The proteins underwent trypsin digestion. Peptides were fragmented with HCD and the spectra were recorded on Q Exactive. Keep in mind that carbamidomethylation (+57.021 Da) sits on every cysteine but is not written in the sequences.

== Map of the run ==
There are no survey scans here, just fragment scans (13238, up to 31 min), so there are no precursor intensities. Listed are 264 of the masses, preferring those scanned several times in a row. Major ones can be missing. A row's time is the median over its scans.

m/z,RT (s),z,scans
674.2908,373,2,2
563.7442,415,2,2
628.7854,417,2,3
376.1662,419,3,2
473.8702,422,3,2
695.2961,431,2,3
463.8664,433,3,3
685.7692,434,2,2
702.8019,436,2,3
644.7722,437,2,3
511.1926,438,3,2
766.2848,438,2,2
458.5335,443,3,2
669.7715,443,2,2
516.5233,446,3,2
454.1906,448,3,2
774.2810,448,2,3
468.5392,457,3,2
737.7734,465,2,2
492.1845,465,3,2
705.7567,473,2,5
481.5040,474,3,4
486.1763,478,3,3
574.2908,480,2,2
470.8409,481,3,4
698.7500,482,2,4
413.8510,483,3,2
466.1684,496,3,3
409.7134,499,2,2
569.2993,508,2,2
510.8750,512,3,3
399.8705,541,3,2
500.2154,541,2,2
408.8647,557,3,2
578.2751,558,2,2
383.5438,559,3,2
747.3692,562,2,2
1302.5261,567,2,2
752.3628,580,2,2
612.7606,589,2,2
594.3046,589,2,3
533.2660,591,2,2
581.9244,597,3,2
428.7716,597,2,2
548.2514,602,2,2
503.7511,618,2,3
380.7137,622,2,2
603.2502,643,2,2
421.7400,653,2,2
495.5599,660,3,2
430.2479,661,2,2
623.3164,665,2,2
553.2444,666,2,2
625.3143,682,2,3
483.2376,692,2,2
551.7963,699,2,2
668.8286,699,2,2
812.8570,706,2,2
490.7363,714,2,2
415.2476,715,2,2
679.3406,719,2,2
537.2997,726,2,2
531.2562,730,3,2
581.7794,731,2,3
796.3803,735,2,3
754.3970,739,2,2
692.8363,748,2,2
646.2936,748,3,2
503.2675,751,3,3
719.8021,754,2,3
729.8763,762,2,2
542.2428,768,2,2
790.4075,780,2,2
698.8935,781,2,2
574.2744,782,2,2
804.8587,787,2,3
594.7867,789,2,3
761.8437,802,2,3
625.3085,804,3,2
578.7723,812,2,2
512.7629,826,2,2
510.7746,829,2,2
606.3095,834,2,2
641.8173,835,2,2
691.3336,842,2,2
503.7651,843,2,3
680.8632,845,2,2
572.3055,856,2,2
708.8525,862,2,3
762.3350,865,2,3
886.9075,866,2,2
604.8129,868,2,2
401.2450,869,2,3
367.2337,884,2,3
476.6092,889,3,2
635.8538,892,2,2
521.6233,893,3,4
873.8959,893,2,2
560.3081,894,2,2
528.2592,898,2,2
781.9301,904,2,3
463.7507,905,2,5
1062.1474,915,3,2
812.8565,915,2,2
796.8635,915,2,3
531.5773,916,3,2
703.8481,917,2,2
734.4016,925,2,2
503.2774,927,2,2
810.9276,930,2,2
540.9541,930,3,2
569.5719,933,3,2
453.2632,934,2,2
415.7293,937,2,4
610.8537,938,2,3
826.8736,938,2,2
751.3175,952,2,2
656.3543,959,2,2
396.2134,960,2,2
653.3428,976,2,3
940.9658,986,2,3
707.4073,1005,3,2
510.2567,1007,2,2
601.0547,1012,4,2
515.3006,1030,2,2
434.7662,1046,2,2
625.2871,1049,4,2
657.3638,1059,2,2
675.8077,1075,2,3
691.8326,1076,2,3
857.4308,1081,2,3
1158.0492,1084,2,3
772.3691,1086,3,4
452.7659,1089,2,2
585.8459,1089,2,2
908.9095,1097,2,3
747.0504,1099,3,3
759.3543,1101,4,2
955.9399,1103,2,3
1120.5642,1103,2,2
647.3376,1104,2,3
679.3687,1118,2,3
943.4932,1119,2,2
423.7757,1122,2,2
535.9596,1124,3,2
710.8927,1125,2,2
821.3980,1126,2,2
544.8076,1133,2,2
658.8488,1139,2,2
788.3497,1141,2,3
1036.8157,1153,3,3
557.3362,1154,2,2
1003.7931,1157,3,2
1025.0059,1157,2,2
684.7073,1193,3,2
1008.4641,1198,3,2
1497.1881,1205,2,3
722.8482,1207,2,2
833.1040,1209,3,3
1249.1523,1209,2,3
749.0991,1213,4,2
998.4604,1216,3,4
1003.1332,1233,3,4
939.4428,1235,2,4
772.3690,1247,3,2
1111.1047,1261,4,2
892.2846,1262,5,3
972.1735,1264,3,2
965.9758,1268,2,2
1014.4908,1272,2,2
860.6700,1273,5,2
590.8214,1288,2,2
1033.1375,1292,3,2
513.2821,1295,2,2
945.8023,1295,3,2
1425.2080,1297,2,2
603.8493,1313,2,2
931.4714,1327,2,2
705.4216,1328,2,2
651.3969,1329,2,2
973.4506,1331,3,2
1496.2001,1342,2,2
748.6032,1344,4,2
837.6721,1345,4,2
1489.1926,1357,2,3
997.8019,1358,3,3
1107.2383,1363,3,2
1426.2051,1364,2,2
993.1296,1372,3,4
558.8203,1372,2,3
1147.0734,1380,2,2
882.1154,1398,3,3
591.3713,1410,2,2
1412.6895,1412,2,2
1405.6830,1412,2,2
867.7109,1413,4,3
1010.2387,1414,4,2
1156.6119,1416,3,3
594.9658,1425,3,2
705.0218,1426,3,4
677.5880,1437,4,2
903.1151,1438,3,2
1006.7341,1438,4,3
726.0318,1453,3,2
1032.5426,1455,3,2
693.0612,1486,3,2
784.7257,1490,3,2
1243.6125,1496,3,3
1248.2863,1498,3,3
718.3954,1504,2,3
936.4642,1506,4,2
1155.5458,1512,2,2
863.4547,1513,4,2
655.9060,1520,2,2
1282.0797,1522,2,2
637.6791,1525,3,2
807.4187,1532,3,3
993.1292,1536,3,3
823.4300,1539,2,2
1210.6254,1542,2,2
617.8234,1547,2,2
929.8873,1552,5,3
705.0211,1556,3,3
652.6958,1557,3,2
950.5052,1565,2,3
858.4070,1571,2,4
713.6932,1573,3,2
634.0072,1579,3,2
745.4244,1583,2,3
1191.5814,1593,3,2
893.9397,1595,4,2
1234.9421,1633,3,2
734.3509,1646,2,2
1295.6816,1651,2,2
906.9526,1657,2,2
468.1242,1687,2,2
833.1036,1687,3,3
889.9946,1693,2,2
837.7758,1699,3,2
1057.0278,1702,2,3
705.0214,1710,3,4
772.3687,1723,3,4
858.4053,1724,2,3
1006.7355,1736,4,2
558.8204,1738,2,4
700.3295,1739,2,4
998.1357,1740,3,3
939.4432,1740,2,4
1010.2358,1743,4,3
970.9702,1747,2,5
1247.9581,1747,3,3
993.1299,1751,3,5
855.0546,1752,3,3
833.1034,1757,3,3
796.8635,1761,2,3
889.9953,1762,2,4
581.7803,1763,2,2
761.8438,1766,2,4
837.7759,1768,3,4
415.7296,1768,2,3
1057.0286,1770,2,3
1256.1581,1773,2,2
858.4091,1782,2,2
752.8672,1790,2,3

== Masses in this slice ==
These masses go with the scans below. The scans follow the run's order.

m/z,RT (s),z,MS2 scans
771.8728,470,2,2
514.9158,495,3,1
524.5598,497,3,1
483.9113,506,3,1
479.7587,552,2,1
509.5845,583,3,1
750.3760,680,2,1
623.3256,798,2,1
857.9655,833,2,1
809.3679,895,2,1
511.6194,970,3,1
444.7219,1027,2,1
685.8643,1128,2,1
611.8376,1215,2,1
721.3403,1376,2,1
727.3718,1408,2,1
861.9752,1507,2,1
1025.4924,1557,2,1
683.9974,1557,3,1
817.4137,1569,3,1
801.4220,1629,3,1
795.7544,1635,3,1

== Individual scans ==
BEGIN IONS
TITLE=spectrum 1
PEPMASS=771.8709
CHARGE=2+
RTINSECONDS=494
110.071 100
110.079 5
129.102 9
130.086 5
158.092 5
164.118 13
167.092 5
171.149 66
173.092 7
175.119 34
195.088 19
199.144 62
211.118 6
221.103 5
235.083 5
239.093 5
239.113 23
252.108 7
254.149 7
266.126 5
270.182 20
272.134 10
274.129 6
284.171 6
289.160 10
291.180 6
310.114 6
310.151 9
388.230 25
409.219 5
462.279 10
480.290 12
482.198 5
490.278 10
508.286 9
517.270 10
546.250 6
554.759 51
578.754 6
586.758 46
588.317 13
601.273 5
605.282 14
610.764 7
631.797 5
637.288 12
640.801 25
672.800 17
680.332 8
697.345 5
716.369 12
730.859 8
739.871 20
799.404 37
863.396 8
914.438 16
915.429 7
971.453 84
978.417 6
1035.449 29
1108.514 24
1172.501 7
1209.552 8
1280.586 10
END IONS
Assigned peaks:
mz,ion
110.071,H immonium
158.092,y1-NH3
167.092,internal HG-CO
171.149,a2
173.092,internal AT
175.119,y1
195.088,internal HG
199.144,b2
211.118,internal TH-CO
221.103,internal TH-H2O
239.113,internal TH
270.182,b3
272.134,y2-NH3
289.160,y2
310.114,internal HGD
310.151,internal ATH
388.230,y3
409.219,internal VATH
480.290,a5
490.278,b5-H2O
508.286,b5
517.270,y4
554.759,y10-CH4SO++
586.758,y10++
588.317,y5
605.282,y11-CH4SO++
637.288,y11++
640.801,y12-CH4SO++
672.800,y12++
680.332,b7
716.369,y6
739.871,prec-CH4SO++
799.404,y7-CH4SO
863.396,y7
971.453,y9-CH4SO
978.417,y8
1035.449,y9
1108.514,y10-CH4SO
1172.501,y10
1209.552,y11-CH4SO
Sequence: VVATHGDM(ox)QAEVNR 0.99

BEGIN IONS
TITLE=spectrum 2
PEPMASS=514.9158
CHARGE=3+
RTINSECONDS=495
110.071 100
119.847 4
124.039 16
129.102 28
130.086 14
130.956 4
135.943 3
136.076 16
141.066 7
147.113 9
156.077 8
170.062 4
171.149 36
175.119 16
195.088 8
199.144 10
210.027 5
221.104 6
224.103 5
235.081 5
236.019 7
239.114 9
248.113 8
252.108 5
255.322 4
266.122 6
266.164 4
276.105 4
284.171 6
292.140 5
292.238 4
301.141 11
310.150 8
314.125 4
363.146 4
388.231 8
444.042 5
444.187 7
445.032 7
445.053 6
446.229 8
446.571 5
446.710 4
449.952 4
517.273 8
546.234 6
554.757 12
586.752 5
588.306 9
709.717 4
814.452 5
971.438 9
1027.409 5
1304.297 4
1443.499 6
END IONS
Same neutral mass as scan 1, in a different charge state and at about the same time. The peaks in common include that scan's b2, y1, y3, y4, y5 and y10++.
Assigned peaks:
mz,ion
110.071,H immonium
171.149,a2
175.119,y1
199.144,b2
292.140,internal ATH-H2O
310.150,internal ATH
388.231,y3
517.273,y4
554.757,y10-CH4SO++
586.752,y10++
588.306,y5
Sequence: VVATHGDM(ox)QAEVNR 0.90

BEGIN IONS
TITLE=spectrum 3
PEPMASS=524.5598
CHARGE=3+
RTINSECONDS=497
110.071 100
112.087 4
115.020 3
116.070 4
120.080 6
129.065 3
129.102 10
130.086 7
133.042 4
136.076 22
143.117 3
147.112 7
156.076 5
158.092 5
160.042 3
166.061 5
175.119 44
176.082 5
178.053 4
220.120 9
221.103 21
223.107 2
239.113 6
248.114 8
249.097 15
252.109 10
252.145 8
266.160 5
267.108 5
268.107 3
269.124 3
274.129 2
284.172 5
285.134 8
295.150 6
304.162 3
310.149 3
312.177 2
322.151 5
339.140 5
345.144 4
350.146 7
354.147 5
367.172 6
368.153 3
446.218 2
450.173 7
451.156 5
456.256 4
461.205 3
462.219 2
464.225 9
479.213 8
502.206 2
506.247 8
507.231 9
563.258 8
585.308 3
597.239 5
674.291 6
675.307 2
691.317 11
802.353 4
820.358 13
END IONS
Assigned peaks:
mz,ion
110.071,H immonium
112.087,R-NH3 immonium
120.080,F immonium
133.042,C(cam) immonium
158.092,y1-NH3
175.119,y1
239.113,internal HE-CO
248.114,b2-H2O
249.097,b2-NH3
267.108,internal HE
285.134,internal FH
304.162,y2
450.173,b4-H2O
451.156,b4-NH3
479.213,y7++
563.258,y4
597.239,b5-H2O
674.291,y5-NH3
691.317,y5
802.353,y6-H2O
820.358,y6
Sequence: QHSDFHEQCVER 0.99

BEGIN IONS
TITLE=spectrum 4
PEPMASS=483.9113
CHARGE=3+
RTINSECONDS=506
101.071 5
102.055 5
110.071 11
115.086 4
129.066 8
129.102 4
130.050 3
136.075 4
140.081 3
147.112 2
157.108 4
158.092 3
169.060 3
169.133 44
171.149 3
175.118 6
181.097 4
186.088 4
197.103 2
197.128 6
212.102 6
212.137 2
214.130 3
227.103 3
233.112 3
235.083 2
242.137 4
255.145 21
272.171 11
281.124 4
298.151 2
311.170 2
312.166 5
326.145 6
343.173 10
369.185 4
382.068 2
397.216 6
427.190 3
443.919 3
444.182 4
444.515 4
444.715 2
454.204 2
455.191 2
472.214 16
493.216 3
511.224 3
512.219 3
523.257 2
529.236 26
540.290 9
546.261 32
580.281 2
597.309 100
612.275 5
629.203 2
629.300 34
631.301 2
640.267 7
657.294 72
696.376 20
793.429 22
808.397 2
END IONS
Assigned peaks: none
Sequence: no confident match

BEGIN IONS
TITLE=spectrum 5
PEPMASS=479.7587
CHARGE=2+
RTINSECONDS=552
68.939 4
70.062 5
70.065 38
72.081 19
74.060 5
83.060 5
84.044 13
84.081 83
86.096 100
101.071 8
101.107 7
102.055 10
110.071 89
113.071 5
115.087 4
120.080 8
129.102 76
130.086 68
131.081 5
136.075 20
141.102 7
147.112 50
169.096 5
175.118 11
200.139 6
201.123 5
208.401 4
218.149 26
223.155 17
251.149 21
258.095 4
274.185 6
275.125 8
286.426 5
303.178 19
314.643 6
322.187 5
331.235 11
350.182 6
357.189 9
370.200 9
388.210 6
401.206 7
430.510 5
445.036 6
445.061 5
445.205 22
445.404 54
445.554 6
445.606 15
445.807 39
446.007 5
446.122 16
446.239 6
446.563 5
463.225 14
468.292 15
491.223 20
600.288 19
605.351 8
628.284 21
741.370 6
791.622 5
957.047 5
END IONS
Assigned peaks:
mz,ion
84.044,a1
84.081,K-NH3 immonium
86.096,L/I immonium
101.071,Q immonium
101.107,K immonium
102.055,E immonium
110.071,H immonium
129.102,y1-H2O
130.086,y1-NH3
147.112,y1
200.139,y2-H2O
201.123,y2-NH3
218.149,y2
223.155,internal IH-CO
251.149,internal IH
275.125,internal HH
303.178,y5++
314.643,b5++
322.187,internal HLA
331.235,y3
388.210,internal IHH
463.225,a4
468.292,y4
491.223,b4
600.288,a5
605.351,y5
628.284,b5
741.370,b6
Sequence: (pyro)-QEIHHLAK 0.99

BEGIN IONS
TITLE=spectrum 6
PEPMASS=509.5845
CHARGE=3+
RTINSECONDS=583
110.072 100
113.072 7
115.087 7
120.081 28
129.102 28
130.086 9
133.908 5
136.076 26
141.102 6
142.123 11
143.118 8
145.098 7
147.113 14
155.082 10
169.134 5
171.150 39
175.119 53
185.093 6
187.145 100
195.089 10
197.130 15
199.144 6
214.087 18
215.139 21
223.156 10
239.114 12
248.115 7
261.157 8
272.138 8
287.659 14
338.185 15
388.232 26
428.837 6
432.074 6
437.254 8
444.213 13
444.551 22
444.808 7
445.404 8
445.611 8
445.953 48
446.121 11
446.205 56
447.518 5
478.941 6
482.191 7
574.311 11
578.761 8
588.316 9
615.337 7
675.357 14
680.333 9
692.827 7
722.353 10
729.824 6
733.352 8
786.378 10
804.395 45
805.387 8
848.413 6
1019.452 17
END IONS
Against scan 2, this peptide measures about 15.99 Da lighter. The peaks in common include that scan's b2, y1, y3 and y5. Shifted by that mass, divided by the ion's charge: that scan's y10++ to 578.761.
Assigned peaks:
mz,ion
110.072,H immonium
171.150,a2
175.119,y1
199.144,b2
272.138,y2-NH3
388.232,y3
578.761,y10++
588.316,y5
680.333,b7
1019.452,y9
Sequence: VVATHGDMQAEVNR 0.99

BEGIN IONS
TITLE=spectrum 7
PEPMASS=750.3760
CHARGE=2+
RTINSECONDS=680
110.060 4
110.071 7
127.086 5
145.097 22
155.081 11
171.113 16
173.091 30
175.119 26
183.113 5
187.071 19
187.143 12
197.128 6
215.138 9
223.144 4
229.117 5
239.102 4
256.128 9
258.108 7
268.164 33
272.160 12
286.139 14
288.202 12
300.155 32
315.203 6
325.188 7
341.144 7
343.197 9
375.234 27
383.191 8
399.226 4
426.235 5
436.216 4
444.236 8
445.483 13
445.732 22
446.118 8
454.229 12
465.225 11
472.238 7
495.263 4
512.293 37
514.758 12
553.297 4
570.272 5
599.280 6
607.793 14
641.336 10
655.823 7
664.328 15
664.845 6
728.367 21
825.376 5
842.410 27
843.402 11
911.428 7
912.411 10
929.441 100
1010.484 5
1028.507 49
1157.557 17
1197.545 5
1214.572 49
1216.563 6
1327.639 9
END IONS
Assigned peaks:
mz,ion
110.071,H immonium
145.097,a2
155.081,b2-H2O
171.113,internal LG
173.091,b2
175.119,y1
187.071,internal GE
187.143,internal TL-CO
197.128,internal TL-H2O
215.138,internal TL
229.117,internal EV
268.164,b3-H2O
272.160,internal TLG
286.139,internal GEV
288.202,y2
300.155,internal LGE
315.203,a4
325.188,b4-H2O
343.197,b4
375.234,y3
399.226,internal LGEV
454.229,b5-H2O
465.225,y8++
472.238,b5
495.263,y4-NH3
512.293,y4
514.758,y9++
553.297,b6-H2O
570.272,y10-H2O++
599.280,y11-NH3++
607.793,y11++
641.336,y5
655.823,y12-NH3++
664.328,y12++
728.367,y6
825.376,y7-NH3
842.410,y7
911.428,y8-H2O
912.411,y8-NH3
929.441,y8
1028.507,y9
1157.557,y10
1197.545,y11-NH3
1214.572,y11
Sequence: ATLGEVSNSEHSLR 0.99

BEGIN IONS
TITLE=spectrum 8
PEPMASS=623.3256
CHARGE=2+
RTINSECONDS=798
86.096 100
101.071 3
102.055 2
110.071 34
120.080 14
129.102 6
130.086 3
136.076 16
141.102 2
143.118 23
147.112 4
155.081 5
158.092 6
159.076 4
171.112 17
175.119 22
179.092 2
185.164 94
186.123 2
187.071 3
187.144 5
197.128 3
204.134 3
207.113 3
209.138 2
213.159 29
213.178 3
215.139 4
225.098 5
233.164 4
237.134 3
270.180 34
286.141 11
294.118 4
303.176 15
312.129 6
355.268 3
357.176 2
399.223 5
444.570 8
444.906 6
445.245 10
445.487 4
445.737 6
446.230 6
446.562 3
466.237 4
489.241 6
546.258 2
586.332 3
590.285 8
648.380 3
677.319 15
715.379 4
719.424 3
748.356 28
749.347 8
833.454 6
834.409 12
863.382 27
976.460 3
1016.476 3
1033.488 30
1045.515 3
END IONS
Assigned peaks:
mz,ion
86.096,L/I immonium
101.071,Q immonium
102.055,E immonium
143.118,internal IG-CO
158.092,y1-NH3
159.076,internal AS
171.112,internal IG
175.119,y1
185.164,a2
187.071,internal DA
213.159,b2
270.180,b3
286.141,internal GLD
303.176,y2
357.176,internal GLDA
399.223,internal IGLD
489.241,y4
590.285,y5
677.319,y6
748.356,y7
863.382,y8
976.460,y9
1033.488,y10
Sequence: VIGLDASTGEQR 0.99

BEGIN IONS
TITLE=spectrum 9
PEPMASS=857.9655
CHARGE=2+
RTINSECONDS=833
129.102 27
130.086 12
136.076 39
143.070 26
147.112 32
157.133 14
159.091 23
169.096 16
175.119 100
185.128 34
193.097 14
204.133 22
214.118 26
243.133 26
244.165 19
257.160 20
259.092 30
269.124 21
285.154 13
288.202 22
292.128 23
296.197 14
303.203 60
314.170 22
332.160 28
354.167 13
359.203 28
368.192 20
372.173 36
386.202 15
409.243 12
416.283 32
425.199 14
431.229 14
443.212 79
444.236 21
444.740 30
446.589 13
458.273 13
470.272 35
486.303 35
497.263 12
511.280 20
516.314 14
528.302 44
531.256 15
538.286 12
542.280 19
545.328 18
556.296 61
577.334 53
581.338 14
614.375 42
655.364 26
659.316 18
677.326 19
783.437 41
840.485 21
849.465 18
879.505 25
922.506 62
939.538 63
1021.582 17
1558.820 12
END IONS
Assigned peaks:
mz,ion
129.102,a2
136.076,Y immonium
175.119,y1
214.118,b3
257.160,a4
285.154,b4
296.197,internal VPV
359.203,y3
368.192,b5-H2O
386.202,b5
470.272,y8++
531.256,b6-H2O
581.338,internal PVEVR
614.375,y5
659.316,b7-H2O
677.326,b7
922.506,y8-NH3
939.538,y8
1021.582,y9-NH3
1558.820,y14
Sequence: VGGATYQVPVEVRPSR 0.99

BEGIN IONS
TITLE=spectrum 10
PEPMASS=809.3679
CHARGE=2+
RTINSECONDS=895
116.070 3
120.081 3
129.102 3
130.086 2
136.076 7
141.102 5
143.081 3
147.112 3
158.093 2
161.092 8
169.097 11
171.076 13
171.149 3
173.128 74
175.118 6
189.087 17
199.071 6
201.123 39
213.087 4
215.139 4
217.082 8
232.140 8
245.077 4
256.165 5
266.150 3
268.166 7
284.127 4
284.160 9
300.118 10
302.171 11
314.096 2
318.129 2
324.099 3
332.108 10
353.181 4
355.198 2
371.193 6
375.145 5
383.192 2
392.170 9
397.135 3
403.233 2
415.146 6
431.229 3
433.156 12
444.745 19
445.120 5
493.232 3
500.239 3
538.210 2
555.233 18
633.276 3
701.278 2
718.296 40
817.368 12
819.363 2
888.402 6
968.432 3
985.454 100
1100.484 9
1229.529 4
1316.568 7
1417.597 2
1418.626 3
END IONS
Assigned peaks:
mz,ion
136.076,Y immonium
141.102,internal PA-CO
158.093,y1-NH3
161.092,internal TS-CO
169.097,internal PA
171.076,internal TS-H2O
173.128,a2
175.118,y1
189.087,internal TS
199.071,internal SE-H2O
201.123,b2
213.087,internal DP
215.139,internal LT
217.082,internal SE
232.140,y2
245.077,internal ED
268.166,internal PAV
284.160,b3-H2O
300.118,internal TSE-H2O
302.171,b3
314.096,internal SED-H2O
318.129,internal TSE
324.099,internal YC
332.108,internal SED
371.193,b4-H2O
375.145,y3-NH3
383.192,internal DPAV
392.170,y3
431.229,internal PAVY
433.156,internal TSED
493.232,y8++
500.239,b5-H2O
538.210,y4-NH3
555.233,y4
633.276,b6
701.278,y5-NH3
718.296,y5
817.368,y6
888.402,y7
968.432,y8-NH3
985.454,y8
1100.484,y9
1229.529,y10
1316.568,y11
1417.597,y12
Sequence: SLTSEDPAVYYCGR 0.99

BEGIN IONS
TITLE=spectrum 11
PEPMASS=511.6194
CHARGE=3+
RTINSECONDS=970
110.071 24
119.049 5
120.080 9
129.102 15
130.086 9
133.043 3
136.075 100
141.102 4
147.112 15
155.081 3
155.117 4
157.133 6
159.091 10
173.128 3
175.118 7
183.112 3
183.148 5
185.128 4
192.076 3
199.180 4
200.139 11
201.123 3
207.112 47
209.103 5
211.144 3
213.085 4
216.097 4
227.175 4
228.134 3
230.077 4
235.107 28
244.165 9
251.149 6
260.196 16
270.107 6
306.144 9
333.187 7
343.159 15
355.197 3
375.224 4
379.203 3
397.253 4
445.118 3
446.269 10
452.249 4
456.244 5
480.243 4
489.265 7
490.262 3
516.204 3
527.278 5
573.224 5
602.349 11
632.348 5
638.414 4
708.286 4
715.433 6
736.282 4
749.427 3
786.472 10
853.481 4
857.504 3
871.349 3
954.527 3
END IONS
Assigned peaks:
mz,ion
110.071,H immonium
129.102,y1-H2O
130.086,y1-NH3
147.112,y1
260.196,y2
397.253,y3
602.349,y11-H2O++
749.427,y6-NH3
853.481,y7
954.527,y8
Sequence: VPDGPLTSQLQHLK 0.90

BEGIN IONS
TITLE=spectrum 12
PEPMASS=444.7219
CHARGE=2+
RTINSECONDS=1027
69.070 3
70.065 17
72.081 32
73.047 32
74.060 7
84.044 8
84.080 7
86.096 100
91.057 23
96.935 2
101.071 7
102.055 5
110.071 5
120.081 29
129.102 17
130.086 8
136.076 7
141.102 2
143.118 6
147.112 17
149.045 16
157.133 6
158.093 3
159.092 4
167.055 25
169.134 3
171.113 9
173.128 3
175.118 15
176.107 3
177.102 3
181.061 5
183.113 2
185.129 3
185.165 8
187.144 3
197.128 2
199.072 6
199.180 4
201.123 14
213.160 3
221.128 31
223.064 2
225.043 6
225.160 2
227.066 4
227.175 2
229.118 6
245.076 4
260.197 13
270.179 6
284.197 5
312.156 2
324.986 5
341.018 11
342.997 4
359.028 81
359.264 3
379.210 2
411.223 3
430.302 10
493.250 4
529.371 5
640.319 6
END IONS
Assigned peaks:
mz,ion
74.060,a1
120.081,F immonium
158.093,y1-NH3
175.118,y1
221.128,a2
312.156,y5-NH3++
379.210,y3
493.250,y4
640.319,y5
Sequence: TFFNGFR 0.65

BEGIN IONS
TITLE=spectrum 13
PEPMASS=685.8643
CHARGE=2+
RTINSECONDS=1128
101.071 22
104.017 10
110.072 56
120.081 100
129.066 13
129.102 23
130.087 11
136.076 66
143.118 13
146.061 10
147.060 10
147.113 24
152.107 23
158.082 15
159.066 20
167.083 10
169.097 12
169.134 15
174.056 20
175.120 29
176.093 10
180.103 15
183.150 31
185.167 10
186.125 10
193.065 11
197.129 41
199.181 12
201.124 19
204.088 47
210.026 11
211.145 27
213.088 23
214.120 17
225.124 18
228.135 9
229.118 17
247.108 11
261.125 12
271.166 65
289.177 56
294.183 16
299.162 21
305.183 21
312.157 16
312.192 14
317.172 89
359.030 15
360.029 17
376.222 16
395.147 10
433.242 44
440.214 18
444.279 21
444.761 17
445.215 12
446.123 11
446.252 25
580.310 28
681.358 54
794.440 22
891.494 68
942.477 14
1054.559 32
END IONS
Assigned peaks: none
Sequence: no peptide assigned

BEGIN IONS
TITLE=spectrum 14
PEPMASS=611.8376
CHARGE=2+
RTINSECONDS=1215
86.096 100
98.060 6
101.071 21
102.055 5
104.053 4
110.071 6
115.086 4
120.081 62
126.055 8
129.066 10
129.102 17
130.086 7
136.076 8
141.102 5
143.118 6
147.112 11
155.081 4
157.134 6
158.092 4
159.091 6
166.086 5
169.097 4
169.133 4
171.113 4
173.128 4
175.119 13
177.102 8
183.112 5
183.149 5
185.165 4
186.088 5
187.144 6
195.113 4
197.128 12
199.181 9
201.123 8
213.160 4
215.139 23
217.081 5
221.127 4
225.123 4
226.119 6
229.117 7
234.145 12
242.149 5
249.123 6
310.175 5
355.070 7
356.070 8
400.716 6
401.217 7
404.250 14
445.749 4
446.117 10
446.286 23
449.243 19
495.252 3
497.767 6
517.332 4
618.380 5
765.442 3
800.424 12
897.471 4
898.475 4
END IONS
Assigned peaks:
mz,ion
86.096,L/I immonium
101.071,a2
120.081,F immonium
129.066,b2
129.102,y1-H2O
130.086,y1-NH3
143.118,internal LG-CO
147.112,y1
171.113,internal LG
173.128,internal LS-CO
183.112,internal LS-H2O
187.144,internal TL-CO
197.128,internal TL-H2O
201.123,internal LS
215.139,internal TL
217.081,internal DT
221.127,internal TF-CO
229.117,internal LD
234.145,y2
242.149,b3
249.123,internal TF
404.250,y4
517.332,y5
618.380,y6
765.442,y7
Sequence: GALDTFTLGLSK 0.50; GALDTFTIGLSK 0.50
The I/L forms fit the peaks equally well.

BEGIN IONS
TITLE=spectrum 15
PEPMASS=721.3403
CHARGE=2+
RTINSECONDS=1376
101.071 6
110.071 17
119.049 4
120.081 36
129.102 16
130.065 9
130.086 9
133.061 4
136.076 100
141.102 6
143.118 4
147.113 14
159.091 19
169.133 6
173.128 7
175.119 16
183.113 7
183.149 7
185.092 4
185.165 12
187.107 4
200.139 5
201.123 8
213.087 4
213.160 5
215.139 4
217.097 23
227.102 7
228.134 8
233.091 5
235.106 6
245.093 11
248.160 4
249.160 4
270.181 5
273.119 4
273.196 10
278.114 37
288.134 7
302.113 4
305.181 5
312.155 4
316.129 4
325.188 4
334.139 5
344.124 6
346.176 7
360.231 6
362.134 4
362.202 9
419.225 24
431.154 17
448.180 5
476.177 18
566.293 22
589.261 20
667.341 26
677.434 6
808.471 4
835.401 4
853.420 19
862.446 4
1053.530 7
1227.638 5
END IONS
Assigned peaks:
mz,ion
101.071,Q immonium
120.081,F immonium
129.102,y1-H2O
130.086,y1-NH3
136.076,Y immonium
147.113,y1
159.091,W immonium
200.139,internal NL-CO
228.134,internal NL
248.160,y2
273.119,internal GGGT
278.114,internal YN
288.134,internal WT
305.181,y3
334.139,a3
344.124,b3-H2O
362.134,b3
362.202,y4
419.225,y5
448.180,a4
476.177,b4
566.293,y6
589.261,b5
667.341,y7
835.401,y8-H2O
853.420,y8
Sequence: (pyro)-QSYNLWTFGGGTK 0.99

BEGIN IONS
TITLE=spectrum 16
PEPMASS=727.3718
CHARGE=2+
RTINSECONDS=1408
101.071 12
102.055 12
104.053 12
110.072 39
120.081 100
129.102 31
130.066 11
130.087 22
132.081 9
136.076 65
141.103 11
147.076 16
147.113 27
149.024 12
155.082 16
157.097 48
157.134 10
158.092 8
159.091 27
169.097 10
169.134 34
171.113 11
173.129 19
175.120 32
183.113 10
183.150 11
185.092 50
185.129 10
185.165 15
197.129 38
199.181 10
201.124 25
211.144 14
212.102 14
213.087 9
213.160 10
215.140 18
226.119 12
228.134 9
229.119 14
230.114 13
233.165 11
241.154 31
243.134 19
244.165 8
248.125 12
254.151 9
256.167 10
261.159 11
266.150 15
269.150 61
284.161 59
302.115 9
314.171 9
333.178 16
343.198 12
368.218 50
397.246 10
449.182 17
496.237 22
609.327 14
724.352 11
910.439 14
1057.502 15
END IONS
Assigned peaks:
mz,ion
102.055,E immonium
120.081,F immonium
129.102,y1-H2O
130.087,y1-NH3
136.076,Y immonium
147.113,y1
157.097,a2
159.091,W immonium
185.092,b2
256.167,a3
266.150,b3-H2O
284.161,b3
333.178,y3
397.246,b4
449.182,internal FWD
496.237,y4
609.327,y5
724.352,y6
910.439,y7
1057.502,y8
Sequence: SPVIFWDLYGEK 0.99

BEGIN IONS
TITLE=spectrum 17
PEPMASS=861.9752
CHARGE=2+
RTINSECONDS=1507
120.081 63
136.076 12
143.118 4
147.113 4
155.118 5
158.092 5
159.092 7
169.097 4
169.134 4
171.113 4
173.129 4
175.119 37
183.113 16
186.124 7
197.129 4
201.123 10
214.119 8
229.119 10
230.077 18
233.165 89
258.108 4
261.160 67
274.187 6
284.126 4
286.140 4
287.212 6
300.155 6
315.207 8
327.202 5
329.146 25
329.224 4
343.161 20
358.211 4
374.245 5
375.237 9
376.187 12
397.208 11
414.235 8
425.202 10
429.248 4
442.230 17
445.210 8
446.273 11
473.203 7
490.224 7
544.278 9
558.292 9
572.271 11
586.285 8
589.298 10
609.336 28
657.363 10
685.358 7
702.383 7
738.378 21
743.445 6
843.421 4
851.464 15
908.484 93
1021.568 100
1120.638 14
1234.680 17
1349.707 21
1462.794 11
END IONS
Assigned peaks:
mz,ion
120.081,F immonium
136.076,Y immonium
143.118,internal LG-CO
158.092,y1-NH3
171.113,internal LG
173.129,internal TV-CO
175.119,y1
183.113,internal TV-H2O
186.124,internal NV-CO
201.123,internal TV
214.119,internal NV
229.119,internal ID
230.077,internal DN
233.165,a2
261.160,b2
274.187,y2
300.155,internal GLE
327.202,internal NVL
329.146,internal DNV
343.161,internal IDN
358.211,y3-NH3
374.245,b3
375.237,y3
376.187,internal FID
429.248,y4-NH3
442.230,internal IDNV
446.273,y4
586.285,b5-NH3
609.336,y5
685.358,b6-NH3
702.383,b6
738.378,y6
851.464,y7
908.484,y8
1021.568,y9
1120.638,y10
1234.680,y11
1349.707,y12
1462.794,y13
Sequence: IFIDNVLGLEYATVR 0.99

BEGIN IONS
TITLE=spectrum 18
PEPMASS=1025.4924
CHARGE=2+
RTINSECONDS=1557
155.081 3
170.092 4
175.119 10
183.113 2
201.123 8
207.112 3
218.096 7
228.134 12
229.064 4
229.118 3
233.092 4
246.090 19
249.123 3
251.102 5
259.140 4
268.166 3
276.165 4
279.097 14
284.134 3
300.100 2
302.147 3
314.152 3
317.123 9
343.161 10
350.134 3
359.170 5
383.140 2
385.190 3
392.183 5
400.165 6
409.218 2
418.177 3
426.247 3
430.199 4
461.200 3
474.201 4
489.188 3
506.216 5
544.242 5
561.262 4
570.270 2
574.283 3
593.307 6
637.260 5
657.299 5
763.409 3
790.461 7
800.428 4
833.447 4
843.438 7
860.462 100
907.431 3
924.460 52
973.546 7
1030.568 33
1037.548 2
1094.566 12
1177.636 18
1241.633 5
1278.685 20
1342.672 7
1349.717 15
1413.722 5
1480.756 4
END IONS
Assigned peaks:
mz,ion
175.119,y1
251.102,a2
259.140,y2-NH3
268.166,internal GIP
276.165,y2
279.097,b2
343.161,internal DLN
392.183,b3
418.177,internal NMAT
474.201,internal DLNM
506.216,b4
570.270,y4
593.307,y5-CH4SO
637.260,b5
657.299,y5
763.409,y7-CH4SO
860.462,y8-CH4SO
907.431,y8-NH3
924.460,y8
973.546,y9-CH4SO
1030.568,y10-CH4SO
1037.548,y9
1094.566,y10
1177.636,y11-CH4SO
1241.633,y11
1278.685,y12-CH4SO
1342.672,y12
1349.717,y13-CH4SO
1413.722,y13
1480.756,y14-CH4SO
Sequence: YDLNMATFGIPGLSFM(ox)TR 0.99

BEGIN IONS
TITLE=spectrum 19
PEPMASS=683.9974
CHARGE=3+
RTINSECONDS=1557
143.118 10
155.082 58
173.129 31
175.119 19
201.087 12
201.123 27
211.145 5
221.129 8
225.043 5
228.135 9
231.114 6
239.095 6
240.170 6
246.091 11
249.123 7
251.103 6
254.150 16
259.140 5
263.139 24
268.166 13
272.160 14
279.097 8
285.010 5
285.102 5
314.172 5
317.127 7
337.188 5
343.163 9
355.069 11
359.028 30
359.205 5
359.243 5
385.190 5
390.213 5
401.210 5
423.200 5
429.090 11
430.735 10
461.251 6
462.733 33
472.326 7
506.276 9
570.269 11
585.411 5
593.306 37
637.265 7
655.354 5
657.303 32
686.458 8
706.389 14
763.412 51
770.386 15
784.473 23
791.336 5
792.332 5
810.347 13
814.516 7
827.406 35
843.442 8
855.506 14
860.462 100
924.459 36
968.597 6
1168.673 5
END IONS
The same neutral mass as scan 18, at another charge and at about the same time. The peaks in common include scan 18's b2, b5, y1, y4, y5 and y8.
Assigned peaks:
mz,ion
175.119,y1
251.103,a2
259.140,y2-NH3
268.166,internal GIP
279.097,b2
317.127,internal NMA
343.163,internal DLN
359.205,y3-CH4SO
423.200,y3
430.735,y8-CH4SO++
462.733,y8++
570.269,y4
593.306,y5-CH4SO
637.265,b5
657.303,y5
706.389,y6-CH4SO
763.412,y7-CH4SO
770.386,y6
791.336,b7-H2O
792.332,b7-H2O isotope
827.406,y7
860.462,y8-CH4SO
924.459,y8
Sequence: YDLNMATFGIPGLSFM(ox)TR 0.99

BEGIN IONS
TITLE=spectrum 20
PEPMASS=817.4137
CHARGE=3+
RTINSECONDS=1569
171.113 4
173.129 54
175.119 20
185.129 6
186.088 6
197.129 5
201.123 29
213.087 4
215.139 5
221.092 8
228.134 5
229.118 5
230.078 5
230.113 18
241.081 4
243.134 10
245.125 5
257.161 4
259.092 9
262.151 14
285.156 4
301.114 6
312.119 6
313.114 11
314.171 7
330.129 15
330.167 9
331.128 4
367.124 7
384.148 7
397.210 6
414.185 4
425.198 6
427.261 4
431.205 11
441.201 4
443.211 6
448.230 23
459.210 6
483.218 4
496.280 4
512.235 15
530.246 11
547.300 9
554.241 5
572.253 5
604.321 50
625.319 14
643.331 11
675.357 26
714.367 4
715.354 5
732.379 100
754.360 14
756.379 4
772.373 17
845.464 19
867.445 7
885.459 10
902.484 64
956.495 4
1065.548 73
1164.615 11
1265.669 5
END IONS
Assigned peaks:
mz,ion
171.113,internal GL
173.129,a2
175.119,y1
185.129,internal AL
186.088,internal AN
201.123,b2
215.139,internal LE-CO
221.092,internal YG
228.134,internal GLG
229.118,internal VE
230.078,internal ND
241.081,internal EE-H2O
243.134,internal LE
245.125,y2-NH3
259.092,internal EE
262.151,y2
285.156,internal GAGV
301.114,internal AND
312.119,internal EEA-H2O
313.114,internal NDT-H2O
314.171,internal EAL
330.129,internal EEA
330.167,b3
331.128,internal NDT
431.205,y3-NH3
441.201,b4-H2O
443.211,internal EEAL
448.230,y3
459.210,b4
512.235,b5-H2O
530.246,b5
547.300,y4
604.321,y5
625.319,b6-H2O
643.331,b6
675.357,y6
714.367,y7-H2O
715.354,y7-NH3
732.379,y7
754.360,b7-H2O
772.373,b7
845.464,y8
867.445,b8-H2O
885.459,b8
902.484,y9
956.495,b9
1065.548,y10
1164.615,y11
1265.669,y12
Sequence: TVEEALEIANDTVYGLGAGVWSR 0.99

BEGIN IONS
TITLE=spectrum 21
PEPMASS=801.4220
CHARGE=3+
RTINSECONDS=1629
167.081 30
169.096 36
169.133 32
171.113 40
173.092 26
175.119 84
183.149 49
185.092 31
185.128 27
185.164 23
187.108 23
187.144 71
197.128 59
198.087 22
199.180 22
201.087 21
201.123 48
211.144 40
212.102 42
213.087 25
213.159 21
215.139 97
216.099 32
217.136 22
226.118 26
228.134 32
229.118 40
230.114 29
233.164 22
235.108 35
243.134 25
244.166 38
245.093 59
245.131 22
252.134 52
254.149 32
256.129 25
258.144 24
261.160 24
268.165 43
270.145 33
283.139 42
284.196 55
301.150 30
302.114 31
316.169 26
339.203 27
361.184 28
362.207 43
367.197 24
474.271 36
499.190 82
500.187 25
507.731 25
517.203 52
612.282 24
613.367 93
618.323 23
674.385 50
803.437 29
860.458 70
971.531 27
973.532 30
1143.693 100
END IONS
Assigned peaks:
mz,ion
171.113,b2
175.119,y1
284.196,b3
361.184,y3
474.271,y4
674.385,y6
860.458,y7
973.532,y8
Sequence: IGIVPASDTGAVEM(ox)ALWSLLGER with an M+1 precursor 0.90

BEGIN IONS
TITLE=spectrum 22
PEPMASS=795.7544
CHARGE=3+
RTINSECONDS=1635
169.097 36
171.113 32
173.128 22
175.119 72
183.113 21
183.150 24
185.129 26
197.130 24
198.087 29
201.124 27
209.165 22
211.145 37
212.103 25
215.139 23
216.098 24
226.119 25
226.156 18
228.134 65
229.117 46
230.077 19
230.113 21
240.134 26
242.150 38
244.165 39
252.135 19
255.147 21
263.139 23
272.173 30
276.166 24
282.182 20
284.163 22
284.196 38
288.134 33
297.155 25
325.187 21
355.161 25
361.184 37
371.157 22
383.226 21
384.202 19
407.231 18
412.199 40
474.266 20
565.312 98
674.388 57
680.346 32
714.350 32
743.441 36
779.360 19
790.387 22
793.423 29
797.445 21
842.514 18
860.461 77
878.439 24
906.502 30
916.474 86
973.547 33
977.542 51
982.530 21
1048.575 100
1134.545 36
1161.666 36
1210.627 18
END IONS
Assigned peaks:
mz,ion
171.113,b2
175.119,y1
284.196,b3
361.184,y3
474.266,y4
674.388,y6
860.461,y7
973.547,y8
982.530,b11
1210.627,b13
Sequence: IGIVPASDTGAVEMALWSLLGER 0.90

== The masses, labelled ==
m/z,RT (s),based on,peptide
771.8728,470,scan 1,VVATHGDM(ox)QAEVNR
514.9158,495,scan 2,VVATHGDM(ox)QAEVNR
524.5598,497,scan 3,QHSDFHEQCVER
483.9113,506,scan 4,unknown
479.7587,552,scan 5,(pyro)-QEIHHLAK
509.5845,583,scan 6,VVATHGDMQAEVNR
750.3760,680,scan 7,ATLGEVSNSEHSLR
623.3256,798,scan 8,VIGLDASTGEQR
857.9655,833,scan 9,VGGATYQVPVEVRPSR
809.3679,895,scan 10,SLTSEDPAVYYCGR
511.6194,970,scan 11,VPDGPLTSQLQHLK
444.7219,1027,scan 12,TFFNGFR (uncertain)
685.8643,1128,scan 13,unknown
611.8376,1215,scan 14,GALDTFTLGLSK (I or L uncertain)
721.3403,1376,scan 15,(pyro)-QSYNLWTFGGGTK
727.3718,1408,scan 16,SPVIFWDLYGEK
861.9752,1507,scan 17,IFIDNVLGLEYATVR
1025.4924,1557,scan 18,YDLNMATFGIPGLSFM(ox)TR
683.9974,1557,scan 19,YDLNMATFGIPGLSFM(ox)TR
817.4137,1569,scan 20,TVEEALEIANDTVYGLGAGVWSR
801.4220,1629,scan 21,IGIVPASDTGAVEM(ox)ALWSLLGER with an M+1 precursor
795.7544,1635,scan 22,IGIVPASDTGAVEMALWSLLGER